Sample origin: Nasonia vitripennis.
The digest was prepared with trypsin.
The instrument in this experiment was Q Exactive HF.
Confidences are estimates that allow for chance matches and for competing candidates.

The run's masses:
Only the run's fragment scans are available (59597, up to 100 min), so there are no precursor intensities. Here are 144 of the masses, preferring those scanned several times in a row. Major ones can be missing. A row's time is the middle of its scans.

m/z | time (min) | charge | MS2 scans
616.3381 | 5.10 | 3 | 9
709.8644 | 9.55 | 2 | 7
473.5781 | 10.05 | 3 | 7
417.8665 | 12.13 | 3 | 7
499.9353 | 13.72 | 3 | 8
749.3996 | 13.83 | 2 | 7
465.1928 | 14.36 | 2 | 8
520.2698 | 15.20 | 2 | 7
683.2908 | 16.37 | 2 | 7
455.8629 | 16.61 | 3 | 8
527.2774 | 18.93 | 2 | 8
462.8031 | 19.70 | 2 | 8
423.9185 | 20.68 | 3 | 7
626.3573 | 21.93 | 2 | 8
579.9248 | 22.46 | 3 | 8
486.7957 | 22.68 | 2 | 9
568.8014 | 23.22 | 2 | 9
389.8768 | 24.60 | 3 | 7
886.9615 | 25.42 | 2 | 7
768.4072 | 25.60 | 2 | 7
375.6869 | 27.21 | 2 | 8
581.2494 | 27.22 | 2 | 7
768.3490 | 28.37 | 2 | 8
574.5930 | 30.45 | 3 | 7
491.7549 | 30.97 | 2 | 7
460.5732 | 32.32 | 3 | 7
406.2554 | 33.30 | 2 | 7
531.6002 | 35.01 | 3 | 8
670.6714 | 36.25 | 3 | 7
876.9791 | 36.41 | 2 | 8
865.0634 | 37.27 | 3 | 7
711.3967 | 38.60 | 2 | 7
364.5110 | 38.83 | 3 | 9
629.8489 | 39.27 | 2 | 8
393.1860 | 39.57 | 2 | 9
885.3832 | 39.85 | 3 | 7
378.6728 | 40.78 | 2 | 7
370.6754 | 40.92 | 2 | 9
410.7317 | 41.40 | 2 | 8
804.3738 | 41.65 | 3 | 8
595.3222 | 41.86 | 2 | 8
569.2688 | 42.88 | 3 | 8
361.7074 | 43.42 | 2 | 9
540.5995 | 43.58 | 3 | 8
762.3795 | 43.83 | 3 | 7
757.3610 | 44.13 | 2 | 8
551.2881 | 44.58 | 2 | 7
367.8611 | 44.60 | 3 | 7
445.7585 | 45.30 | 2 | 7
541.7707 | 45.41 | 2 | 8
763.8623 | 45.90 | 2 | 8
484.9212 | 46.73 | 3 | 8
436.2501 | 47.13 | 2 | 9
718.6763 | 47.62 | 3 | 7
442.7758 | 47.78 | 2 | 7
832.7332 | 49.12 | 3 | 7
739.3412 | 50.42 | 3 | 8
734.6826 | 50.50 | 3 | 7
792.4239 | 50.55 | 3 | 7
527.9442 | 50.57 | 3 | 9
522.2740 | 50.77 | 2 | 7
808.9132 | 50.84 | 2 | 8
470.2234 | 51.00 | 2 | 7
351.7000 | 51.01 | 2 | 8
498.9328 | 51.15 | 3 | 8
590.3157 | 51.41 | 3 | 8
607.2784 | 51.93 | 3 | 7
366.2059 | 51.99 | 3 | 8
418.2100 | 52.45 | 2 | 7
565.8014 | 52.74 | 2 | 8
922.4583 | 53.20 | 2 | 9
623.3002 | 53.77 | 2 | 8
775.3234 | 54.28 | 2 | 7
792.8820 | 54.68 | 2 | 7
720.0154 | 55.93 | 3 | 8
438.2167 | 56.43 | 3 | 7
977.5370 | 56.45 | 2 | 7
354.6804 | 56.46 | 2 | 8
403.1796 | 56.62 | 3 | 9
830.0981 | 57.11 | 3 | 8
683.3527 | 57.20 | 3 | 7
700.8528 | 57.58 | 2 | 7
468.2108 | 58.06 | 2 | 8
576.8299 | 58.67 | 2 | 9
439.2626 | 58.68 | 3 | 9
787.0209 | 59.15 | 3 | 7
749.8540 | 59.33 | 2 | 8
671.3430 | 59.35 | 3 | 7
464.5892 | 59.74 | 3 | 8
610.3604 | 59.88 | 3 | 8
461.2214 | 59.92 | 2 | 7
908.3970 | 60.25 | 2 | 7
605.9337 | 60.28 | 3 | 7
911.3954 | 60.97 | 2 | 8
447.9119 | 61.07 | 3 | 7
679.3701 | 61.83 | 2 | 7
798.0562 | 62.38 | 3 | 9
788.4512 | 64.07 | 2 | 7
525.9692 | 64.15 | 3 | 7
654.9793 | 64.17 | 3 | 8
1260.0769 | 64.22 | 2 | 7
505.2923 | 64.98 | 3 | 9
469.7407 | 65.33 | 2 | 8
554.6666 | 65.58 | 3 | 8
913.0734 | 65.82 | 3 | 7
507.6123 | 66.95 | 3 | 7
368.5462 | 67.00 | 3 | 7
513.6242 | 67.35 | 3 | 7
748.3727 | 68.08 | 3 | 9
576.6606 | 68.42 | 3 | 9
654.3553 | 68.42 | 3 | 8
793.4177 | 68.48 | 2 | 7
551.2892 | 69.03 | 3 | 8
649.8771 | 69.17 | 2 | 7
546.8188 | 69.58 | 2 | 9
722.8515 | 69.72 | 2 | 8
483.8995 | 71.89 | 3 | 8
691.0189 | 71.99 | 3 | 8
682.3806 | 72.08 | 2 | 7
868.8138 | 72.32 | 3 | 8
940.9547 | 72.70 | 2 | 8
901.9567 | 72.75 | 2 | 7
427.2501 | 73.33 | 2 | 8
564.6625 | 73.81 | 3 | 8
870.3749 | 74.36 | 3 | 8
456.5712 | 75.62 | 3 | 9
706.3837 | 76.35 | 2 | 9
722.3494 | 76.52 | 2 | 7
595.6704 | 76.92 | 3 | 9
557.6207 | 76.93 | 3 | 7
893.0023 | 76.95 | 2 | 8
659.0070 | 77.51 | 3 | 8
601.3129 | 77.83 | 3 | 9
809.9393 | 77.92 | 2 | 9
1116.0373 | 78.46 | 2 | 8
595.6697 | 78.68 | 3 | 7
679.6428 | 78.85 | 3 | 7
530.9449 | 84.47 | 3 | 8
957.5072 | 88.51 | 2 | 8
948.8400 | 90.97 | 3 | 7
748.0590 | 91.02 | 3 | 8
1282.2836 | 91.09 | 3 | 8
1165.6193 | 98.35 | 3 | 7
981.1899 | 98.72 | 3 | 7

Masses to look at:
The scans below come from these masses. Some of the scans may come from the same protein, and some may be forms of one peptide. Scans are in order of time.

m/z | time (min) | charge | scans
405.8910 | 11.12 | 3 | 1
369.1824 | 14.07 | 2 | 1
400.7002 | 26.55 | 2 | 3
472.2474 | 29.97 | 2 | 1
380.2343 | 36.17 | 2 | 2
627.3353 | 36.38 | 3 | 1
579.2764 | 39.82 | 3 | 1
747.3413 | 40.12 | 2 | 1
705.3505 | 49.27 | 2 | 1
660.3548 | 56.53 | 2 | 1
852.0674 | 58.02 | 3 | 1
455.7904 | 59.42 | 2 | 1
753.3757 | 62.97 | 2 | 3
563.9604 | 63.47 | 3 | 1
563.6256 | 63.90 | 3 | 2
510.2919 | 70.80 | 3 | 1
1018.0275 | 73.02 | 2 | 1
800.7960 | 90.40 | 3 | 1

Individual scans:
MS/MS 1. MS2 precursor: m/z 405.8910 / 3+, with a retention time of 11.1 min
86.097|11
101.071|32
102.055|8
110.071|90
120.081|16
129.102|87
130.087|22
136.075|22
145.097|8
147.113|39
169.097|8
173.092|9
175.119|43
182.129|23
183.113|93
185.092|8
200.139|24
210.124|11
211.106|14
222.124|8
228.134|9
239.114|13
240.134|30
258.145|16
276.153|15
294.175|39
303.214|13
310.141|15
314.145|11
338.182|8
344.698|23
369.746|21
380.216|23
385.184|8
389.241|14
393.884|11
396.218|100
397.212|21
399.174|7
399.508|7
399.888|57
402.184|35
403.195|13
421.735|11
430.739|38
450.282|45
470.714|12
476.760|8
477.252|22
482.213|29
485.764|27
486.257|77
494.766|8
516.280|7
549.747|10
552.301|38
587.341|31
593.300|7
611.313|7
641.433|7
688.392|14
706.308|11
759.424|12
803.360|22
Matched peaks:
y1+ +R: 175.119
y2+ +K: 303.214
y3+ +F: 450.282
y4+ +H: 587.341
y4++: 294.175
y5+ +T: 688.392
y5++: 344.698
y6+ +A: 759.424
y6++: 380.216
y7++ +T: 430.739
y8++ +Q: 494.766
b2+ +QV: 228.134
y7-H2O++: 421.735
y8-H2O++: 485.764
y8-NH3++: 486.257
b2-H2O+: 210.124
b2-NH3+: 211.106
b3-H2O+: 338.182
b6-H2O+: 611.313
a1+: 101.071
a2+: 200.139
precursor-H2O+++: 399.888
int. TA-CO: 145.097
int. TA: 173.092
int. TH: 239.114
imm. H: 110.071
imm. F: 120.081
Possible identities: {"QVQTATHFKR": "secure, 99%"}
Protein: vesicle-fusing ATPase (100118923, A0A7M7H6P5)

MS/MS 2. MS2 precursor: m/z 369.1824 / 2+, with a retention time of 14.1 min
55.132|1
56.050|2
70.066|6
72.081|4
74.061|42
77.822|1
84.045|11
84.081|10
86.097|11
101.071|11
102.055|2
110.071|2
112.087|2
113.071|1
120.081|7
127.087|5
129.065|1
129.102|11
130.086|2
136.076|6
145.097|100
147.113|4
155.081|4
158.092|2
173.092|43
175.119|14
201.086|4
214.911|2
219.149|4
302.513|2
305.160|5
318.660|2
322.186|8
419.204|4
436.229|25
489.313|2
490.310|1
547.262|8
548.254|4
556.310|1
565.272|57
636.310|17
Matched peaks: nothing assigned
Possible identities: not identified

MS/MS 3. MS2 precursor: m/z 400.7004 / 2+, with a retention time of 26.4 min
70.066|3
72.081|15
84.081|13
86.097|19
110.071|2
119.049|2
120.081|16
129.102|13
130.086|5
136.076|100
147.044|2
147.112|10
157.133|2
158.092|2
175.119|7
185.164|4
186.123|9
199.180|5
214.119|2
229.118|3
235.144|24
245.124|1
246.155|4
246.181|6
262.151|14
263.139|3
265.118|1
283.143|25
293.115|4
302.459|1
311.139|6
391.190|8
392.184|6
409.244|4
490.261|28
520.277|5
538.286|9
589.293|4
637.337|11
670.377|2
Matched peaks: nothing assigned
Possible identities: none found

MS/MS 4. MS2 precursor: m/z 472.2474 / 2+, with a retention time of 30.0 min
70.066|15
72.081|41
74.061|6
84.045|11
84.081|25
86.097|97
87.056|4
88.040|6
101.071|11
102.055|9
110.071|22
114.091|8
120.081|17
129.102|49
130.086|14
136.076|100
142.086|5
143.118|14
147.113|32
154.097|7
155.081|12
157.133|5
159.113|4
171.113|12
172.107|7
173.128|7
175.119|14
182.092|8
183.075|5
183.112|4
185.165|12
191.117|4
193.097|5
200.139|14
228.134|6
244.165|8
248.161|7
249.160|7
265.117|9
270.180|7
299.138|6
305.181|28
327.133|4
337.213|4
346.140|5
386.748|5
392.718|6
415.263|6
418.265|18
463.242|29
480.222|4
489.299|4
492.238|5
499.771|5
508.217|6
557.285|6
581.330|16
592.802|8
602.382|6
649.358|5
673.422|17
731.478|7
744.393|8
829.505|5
Matched peaks:
y1+ +K: 147.113
y2+ +T: 248.161
y3+ +G: 305.181
y4+ +I: 418.265
y5+ +Y: 581.330
y6+ +Y: 744.393
y1-H2O+: 129.102
y1-NH3+: 130.086
b2-H2O+: 182.092
b2-NH3+: 183.075
b3-NH3+: 346.140
b4-H2O+: 508.217
a1+: 101.071
a2+: 172.107
precursor-H2O++: 463.242
int. IG-CO: 143.118
int. IG: 171.113
int. YY-CO: 299.138
int. YY: 327.133
imm. T: 74.061
imm. Q-NH3: 84.045
imm. K-NH3: 84.081
imm. L/I: 86.097
imm. Y: 136.076
Possible identities: {"QAYYIGTK": "secure, 99%"}
Protein: NADP-dependent oxidoreductase domain-containing protein (100114845, A0A7M7J559)

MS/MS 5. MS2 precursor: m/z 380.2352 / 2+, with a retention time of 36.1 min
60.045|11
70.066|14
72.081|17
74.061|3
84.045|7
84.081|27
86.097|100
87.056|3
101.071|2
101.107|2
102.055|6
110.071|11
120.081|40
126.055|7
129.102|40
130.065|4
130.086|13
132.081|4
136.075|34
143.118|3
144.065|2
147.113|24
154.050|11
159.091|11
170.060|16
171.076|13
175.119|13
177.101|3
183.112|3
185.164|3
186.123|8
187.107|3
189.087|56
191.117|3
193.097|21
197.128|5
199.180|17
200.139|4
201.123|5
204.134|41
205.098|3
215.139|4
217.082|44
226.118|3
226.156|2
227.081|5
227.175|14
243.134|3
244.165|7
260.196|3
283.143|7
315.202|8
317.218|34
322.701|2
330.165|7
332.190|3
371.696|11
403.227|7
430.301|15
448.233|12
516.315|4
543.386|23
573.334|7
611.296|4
Matched peaks:
y1+ +K: 147.113
y2+ +G: 204.134
y3+ +I: 317.218
y4+ +I: 430.301
y5+ +L: 543.386
b2+ +SE: 217.082
b3+ +L: 330.165
y1-H2O+: 129.102
y1-NH3+: 130.086
y2-H2O+: 186.123
y2-NH3+: 187.107
a1+: 60.045
a2+: 189.087
int. LI-CO: 199.180
int. EL-CO: 215.139
int. LI: 227.175
int. EL: 243.134
imm. E-H2O: 84.045
imm. K-NH3: 84.081
imm. L/I: 86.097
imm. K: 101.107
imm. E: 102.055
Possible identities: {"SELIIGK": "secure, 99%"}
Protein: NADP-dependent oxidoreductase domain-containing protein (100114845, A0A7M7J559)

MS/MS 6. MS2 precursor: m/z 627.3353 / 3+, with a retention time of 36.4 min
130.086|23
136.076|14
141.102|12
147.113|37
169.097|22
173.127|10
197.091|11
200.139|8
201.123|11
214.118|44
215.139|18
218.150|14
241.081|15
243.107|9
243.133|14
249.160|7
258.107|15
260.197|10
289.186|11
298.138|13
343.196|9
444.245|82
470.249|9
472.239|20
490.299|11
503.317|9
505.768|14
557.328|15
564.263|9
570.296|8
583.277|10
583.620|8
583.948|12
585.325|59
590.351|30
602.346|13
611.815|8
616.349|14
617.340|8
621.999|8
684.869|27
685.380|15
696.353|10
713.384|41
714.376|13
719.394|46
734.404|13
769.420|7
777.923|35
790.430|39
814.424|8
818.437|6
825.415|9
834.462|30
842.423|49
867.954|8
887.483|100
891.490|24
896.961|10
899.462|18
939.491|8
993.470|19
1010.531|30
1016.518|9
Matched peaks:
y1+ +K: 147.113
y2+ +L: 260.197
y8+: 939.491
y8++: 470.249
y9+ +A: 1010.531
y9++: 505.768
b5+: 685.380
b5++: 343.196
y1-NH3+: 130.086
Possible identities: {"EKDRRPSAIHDEANLK isolated at M+1": "outside chance, 35%", "RATTATGSPPRPATAPEAK": "outside chance, 5%", "another sequence or form": "uncertain, 60%"}
Protein: Uncharacterized protein (A0A7M7QUZ9), if the peptide is right

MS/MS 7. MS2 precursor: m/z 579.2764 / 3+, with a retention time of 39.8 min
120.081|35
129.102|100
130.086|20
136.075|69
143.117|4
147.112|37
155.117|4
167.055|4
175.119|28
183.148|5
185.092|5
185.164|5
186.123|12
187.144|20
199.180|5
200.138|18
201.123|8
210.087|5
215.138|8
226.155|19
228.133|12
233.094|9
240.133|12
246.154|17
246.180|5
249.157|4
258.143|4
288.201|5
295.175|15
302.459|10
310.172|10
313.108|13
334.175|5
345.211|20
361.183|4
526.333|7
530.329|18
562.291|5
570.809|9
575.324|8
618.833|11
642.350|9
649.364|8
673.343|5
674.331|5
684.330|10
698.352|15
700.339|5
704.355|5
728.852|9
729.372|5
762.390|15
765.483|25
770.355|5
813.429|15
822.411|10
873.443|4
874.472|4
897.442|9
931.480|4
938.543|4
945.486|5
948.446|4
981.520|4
Matched peaks: nothing assigned
Possible identities: no reliable match

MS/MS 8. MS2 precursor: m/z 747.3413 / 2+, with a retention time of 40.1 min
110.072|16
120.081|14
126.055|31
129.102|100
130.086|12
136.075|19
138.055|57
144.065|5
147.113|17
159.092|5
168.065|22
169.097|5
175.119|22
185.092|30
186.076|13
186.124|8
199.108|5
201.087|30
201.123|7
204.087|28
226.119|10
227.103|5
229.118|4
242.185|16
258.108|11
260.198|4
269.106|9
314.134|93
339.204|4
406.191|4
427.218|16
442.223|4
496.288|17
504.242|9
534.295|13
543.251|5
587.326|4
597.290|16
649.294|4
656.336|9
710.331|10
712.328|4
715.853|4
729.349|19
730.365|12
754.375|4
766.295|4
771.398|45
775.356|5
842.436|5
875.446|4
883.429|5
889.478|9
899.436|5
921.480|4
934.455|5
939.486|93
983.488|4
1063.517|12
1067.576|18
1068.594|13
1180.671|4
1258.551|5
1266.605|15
Matched peaks: nothing assigned
Possible identities: no peptide assigned

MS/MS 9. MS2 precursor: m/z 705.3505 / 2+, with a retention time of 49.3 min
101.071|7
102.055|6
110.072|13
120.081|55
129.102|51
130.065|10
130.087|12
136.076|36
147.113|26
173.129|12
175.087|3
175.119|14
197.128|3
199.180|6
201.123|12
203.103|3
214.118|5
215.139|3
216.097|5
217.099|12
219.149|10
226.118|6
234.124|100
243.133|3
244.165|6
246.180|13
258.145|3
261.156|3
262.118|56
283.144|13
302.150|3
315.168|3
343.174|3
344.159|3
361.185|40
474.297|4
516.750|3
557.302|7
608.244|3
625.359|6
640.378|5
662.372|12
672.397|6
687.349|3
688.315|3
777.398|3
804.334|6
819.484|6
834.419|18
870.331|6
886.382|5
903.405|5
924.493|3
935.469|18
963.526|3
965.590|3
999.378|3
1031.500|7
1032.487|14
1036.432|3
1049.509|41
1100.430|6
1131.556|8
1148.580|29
Matched peaks: nothing assigned
Possible identities: unassigned

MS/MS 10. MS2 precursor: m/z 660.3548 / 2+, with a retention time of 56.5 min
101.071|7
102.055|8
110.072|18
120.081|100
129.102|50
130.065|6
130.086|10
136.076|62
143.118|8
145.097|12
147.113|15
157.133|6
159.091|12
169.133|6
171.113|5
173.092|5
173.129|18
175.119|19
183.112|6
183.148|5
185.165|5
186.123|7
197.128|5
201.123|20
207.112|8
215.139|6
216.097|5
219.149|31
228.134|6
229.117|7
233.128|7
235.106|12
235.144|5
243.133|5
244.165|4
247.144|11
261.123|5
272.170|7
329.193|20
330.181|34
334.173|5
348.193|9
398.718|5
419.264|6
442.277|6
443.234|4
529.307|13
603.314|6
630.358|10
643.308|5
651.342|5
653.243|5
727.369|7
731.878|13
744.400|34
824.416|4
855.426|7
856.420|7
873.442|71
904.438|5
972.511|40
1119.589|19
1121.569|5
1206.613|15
Matched peaks:
y1+ +R: 175.119
y2+ +P: 272.170
y3+ +G: 329.193
y4+ +I: 442.277
y5+ +S: 529.307
y6+ +T: 630.358
y7+ +N: 744.400
y8+ +E: 873.442
y9+ +V: 972.511
y10+ +F: 1119.589
y11+ +S: 1206.613
b2+ +IS: 201.123
b3+ +F: 348.193
y7-NH3+: 727.369
y8-H2O+: 855.426
y8-NH3+: 856.420
b2-H2O+: 183.112
b3-H2O+: 330.181
a2+: 173.129
precursor-H2O++: 651.342
int. IG-CO: 143.118
int. IG: 171.113
int. SF-CO: 207.112
int. NT: 216.097
int. FV-CO: 219.149
int. VE: 229.117
int. SF: 235.106
int. FV: 247.144
int. SFV: 334.173
imm. E: 102.055
imm. F: 120.081
Possible identities: {"ISFVENTSIGPR": "secure, 99%"}
Protein: Endonuclease/exonuclease/phosphatase domain-containing protein (103316704, A0A7M7H7C7)

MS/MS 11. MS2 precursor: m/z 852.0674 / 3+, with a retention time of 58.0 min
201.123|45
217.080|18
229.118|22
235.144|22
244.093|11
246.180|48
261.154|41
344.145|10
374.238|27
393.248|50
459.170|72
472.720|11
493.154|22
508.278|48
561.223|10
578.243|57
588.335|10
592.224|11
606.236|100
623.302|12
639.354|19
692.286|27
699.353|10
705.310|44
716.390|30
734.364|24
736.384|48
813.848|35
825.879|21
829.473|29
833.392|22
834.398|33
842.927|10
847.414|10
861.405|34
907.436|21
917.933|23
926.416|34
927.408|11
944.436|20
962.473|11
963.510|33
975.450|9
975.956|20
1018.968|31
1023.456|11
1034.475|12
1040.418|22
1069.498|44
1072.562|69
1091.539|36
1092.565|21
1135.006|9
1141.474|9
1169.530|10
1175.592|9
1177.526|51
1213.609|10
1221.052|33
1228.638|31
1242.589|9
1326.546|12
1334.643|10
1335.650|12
Matched peaks:
y6+: 734.364
y8+ +DI: 962.473
y11+ +DKE: 1334.643
y14++ +AMN: 825.879
y15++ +A: 861.405
y16++ +I: 917.933
y18++ +SD: 1018.968
y19++ +T: 1069.498
y21++ +SE: 1177.526
y22++ +S: 1221.052
b2+ +LS: 201.123
b8+: 833.392
b10+ +AA: 975.450
y11+ iso1: 1335.650
Possible identities: {"LSSETSDIAAMNDKEDISC(cam)ALQR": "secure, 98%"}
Protein: Endonuclease/exonuclease/phosphatase domain-containing protein (103316704, A0A7M7H7C7)
Another precursor seems to contribute: YVNM(ox)HTDYTGQGVDQLQDVINK [z=3] - y2+ 261.154, y3+ 374.238, y5+ 588.335, y6+ 716.390, y7+ 829.473, b8+ 1040.418, y9+ 1072.562, b11+ 1326.546

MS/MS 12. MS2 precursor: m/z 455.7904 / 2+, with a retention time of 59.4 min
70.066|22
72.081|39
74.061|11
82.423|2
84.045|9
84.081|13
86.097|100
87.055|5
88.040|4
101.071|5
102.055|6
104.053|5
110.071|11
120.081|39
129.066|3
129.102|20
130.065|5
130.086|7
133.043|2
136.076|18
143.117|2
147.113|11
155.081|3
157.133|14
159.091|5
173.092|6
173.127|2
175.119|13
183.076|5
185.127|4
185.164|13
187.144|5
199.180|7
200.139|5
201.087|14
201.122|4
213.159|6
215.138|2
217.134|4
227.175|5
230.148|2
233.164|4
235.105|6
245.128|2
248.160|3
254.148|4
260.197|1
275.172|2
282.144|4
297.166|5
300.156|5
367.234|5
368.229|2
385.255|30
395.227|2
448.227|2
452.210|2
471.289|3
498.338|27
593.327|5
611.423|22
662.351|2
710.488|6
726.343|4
Matched peaks:
y1+ +R: 175.119
y3+ +PL: 385.255
y4+ +L: 498.338
y5+ +I: 611.423
y6+ +V: 710.488
b2+ +EA: 201.087
b3+ +V: 300.156
y3-NH3+: 368.229
b2-H2O+: 183.076
b3-H2O+: 282.144
b4-H2O+: 395.227
a1+: 102.055
a2+: 173.092
int. VI-CO: 185.164
int. IL-CO: 199.180
int. VI: 213.159
int. IL: 227.175
imm. P: 70.066
imm. V: 72.081
imm. E-H2O: 84.045
imm. L/I: 86.097
Possible identities: {"EAVILPLR": "secure, 99%"}
Protein: vesicle-fusing ATPase (100118923, A0A7M7H6P5)

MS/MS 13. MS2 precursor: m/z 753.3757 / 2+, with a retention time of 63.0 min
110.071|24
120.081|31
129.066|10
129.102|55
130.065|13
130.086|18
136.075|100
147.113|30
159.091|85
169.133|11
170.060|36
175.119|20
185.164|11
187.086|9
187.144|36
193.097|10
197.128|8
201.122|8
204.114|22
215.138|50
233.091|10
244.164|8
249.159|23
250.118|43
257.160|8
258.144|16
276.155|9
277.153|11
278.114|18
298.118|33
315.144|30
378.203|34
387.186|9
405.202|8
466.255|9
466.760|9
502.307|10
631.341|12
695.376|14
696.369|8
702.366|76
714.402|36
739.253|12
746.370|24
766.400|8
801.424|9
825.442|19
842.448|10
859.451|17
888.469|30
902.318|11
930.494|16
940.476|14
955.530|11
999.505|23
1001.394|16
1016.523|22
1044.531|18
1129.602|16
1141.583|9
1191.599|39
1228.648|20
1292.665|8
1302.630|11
Matched peaks:
y1+ +K: 147.113
y5+: 631.341
y6+ +D: 746.370
y7+ +I: 859.451
y8+ +A: 930.494
y9+ +N: 1044.531
y10+ +F: 1191.599
b2+ +WQ: 315.144
y1-H2O+: 129.102
y1-NH3+: 130.086
y2-H2O+: 257.160
y2-NH3+: 258.144
y11-NH3+: 1302.630
b2-NH3+: 298.118
imm. F: 120.081
imm. W: 159.091
Possible identities: {"WQFNAIDEQVQK": "secure, 99%"}
Protein: Glutamine-dependent NAD(+) synthetase (A0A7M7LJE2)

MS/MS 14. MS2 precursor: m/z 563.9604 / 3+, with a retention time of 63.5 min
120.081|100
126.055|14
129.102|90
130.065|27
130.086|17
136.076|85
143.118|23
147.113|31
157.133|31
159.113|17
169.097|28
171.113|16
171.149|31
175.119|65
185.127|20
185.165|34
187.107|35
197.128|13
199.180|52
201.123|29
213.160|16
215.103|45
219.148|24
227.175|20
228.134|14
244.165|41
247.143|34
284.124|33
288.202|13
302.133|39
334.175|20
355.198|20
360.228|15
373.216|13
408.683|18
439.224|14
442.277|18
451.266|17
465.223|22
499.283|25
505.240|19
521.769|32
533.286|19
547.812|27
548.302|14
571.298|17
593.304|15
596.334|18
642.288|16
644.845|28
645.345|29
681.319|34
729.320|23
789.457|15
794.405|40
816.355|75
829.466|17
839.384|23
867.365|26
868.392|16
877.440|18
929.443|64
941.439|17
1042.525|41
Matched peaks:
y1+ +R: 175.119
y5+: 505.240
y6+ +H: 642.288
y7+ +S: 729.320
y8+ +S: 816.355
y8++: 408.683
y9+ +I: 929.443
y9++: 465.223
y10+ +I: 1042.525
y10++: 521.769
y11++ +V: 571.298
y12++ +F: 644.845
b2+ +VD: 215.103
b3+ +S: 302.133
b3-H2O+: 284.124
a2+: 187.107
int. SVF: 334.175
int. FVI: 360.228
imm. F: 120.081
y12++ iso1: 645.345
Possible identities: {"VDSVFVIISSHGSGER isolated at M+1": "secure, 99%"}
Protein: Uncharacterized protein (A0A7M7QUZ9)

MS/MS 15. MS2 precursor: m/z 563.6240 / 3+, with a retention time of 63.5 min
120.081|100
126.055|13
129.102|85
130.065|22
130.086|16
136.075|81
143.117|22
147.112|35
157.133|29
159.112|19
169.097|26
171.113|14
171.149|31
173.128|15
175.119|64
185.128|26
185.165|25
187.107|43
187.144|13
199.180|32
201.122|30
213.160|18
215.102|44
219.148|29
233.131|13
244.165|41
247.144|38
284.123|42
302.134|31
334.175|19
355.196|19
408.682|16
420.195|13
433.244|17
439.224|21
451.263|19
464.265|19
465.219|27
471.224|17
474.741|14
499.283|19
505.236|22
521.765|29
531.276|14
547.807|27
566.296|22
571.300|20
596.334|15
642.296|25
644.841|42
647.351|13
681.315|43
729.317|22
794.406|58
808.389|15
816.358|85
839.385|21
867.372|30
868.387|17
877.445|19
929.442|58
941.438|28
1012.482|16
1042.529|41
Matched peaks:
y1+ +R: 175.119
y5+: 505.236
y6+ +H: 642.296
y8+ +SS: 816.358
y8++: 408.682
y9+ +I: 929.442
y9++: 465.219
y10+ +I: 1042.529
y10++: 521.765
y11++ +V: 571.300
y12++ +F: 644.841
b2+ +VD: 215.102
b3+ +S: 302.134
b3-H2O+: 284.123
a2+: 187.107
int. SVF: 334.175
int. SVFV: 433.244
imm. F: 120.081
Possible identities: {"VDSVFVIISSHGSGER": "secure, 99%"}
Protein: Uncharacterized protein (A0A7M7QUZ9)

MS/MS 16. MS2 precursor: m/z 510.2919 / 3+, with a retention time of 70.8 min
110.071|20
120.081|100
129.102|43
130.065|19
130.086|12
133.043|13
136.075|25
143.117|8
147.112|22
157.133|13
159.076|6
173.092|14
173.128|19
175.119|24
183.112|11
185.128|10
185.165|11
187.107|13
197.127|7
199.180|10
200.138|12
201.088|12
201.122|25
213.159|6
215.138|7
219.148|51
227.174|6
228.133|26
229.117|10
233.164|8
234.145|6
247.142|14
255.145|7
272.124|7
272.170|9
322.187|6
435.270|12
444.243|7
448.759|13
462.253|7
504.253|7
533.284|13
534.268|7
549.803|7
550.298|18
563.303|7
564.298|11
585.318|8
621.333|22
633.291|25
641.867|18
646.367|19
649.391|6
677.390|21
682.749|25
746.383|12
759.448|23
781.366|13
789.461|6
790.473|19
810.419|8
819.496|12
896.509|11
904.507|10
Matched peaks:
y1+ +R: 175.119
y2+ +P: 272.170
y4+ +FN: 533.284
y5+ +L: 646.367
y6+ +L: 759.448
y7+ +H: 896.509
y7++: 448.759
y9++ +TT: 549.803
y10++ +A: 585.318
y11++ +I: 641.867
b2+ +FV: 247.142
y2-NH3+: 255.145
a2+: 219.148
imm. H: 110.071
imm. F: 120.081
Possible identities: {"FVIATTHLLFNPR": "secure, 99%"}
Protein: Endonuclease/exonuclease/phosphatase domain-containing protein (103316704, A0A7M7H7C7)

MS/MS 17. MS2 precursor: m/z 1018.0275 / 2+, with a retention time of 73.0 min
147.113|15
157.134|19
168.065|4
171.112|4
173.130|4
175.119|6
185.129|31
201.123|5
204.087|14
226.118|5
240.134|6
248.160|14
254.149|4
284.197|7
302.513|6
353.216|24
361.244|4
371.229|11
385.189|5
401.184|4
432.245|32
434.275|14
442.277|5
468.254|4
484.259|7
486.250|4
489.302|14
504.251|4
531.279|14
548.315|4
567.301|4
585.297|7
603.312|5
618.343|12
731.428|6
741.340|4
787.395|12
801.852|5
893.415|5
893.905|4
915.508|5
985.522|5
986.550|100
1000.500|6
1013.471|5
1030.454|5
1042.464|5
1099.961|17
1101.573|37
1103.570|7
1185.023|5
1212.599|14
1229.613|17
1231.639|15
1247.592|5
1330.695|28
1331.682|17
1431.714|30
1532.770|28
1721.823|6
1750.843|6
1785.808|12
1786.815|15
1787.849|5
Matched peaks: nothing assigned
Possible identities: no confident match

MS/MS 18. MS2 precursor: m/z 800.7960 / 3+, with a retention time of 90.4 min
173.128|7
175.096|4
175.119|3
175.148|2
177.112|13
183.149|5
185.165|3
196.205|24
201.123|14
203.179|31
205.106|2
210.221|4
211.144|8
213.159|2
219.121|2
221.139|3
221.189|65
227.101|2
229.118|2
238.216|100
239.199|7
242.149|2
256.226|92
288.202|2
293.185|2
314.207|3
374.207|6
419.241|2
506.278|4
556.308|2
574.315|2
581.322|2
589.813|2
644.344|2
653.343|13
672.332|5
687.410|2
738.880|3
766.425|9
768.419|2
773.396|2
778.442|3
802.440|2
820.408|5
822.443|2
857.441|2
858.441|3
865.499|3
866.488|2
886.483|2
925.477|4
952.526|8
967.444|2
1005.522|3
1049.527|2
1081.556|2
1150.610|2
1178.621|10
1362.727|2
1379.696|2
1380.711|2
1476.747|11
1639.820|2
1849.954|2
Matched peaks: nothing assigned
Possible identities: unassigned

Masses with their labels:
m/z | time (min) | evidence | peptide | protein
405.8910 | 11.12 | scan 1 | QVQTATHFKR | vesicle-fusing ATPase (A0A7M7H6P5)
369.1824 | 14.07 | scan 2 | unknown | -
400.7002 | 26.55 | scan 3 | unknown | -
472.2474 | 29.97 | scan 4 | QAYYIGTK | NADP-dependent oxidoreductase domain-containing protein (A0A7M7J559)
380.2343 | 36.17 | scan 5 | SELIIGK | NADP-dependent oxidoreductase domain-containing protein (A0A7M7J559)
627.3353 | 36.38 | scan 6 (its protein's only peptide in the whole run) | EKDRRPSAIHDEANLK isolated at M+1 (only a guess) | Uncharacterized protein (A0A7M7QUZ9), if the peptide is right (rests on one peptide)
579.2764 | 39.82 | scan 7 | unknown | -
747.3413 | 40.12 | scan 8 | unknown | -
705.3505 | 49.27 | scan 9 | unknown | -
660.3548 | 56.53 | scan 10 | ISFVENTSIGPR | Endonuclease/exonuclease/phosphatase domain-containing protein (A0A7M7H7C7)
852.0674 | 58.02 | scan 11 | LSSETSDIAAMNDKEDISC(cam)ALQR | Endonuclease/exonuclease/phosphatase domain-containing protein (A0A7M7H7C7)
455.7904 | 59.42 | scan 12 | EAVILPLR | vesicle-fusing ATPase (A0A7M7H6P5)
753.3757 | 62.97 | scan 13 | WQFNAIDEQVQK | Glutamine-dependent NAD(+) synthetase (A0A7M7LJE2)
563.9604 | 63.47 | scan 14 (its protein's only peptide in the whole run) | VDSVFVIISSHGSGER isolated at M+1 | Uncharacterized protein (A0A7M7QUZ9) (rests on one peptide)
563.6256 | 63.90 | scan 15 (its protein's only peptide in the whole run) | VDSVFVIISSHGSGER | Uncharacterized protein (A0A7M7QUZ9) (rests on one peptide)
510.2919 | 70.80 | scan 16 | FVIATTHLLFNPR | Endonuclease/exonuclease/phosphatase domain-containing protein (A0A7M7H7C7)
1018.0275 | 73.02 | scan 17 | unknown | -
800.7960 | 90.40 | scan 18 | unknown | -

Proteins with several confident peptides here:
- Scans 1 and 12: 2 peptides of vesicle-fusing ATPase (100118923, A0A7M7H6P5). These scans cover residues 145-152 and 352-361 of its 441 residues.
- Scans 4 and 5: 2 peptides of NADP-dependent oxidoreductase domain-containing protein (100114845, A0A7M7J559). These scans cover residues 207-213 and 221-228 of its 471 residues.
- Scans 10, 11 and 16: 3 peptides of Endonuclease/exonuclease/phosphatase domain-containing protein (103316704, A0A7M7H7C7). These scans cover residues 64-86, 281-293 and 312-323 of its 533 residues.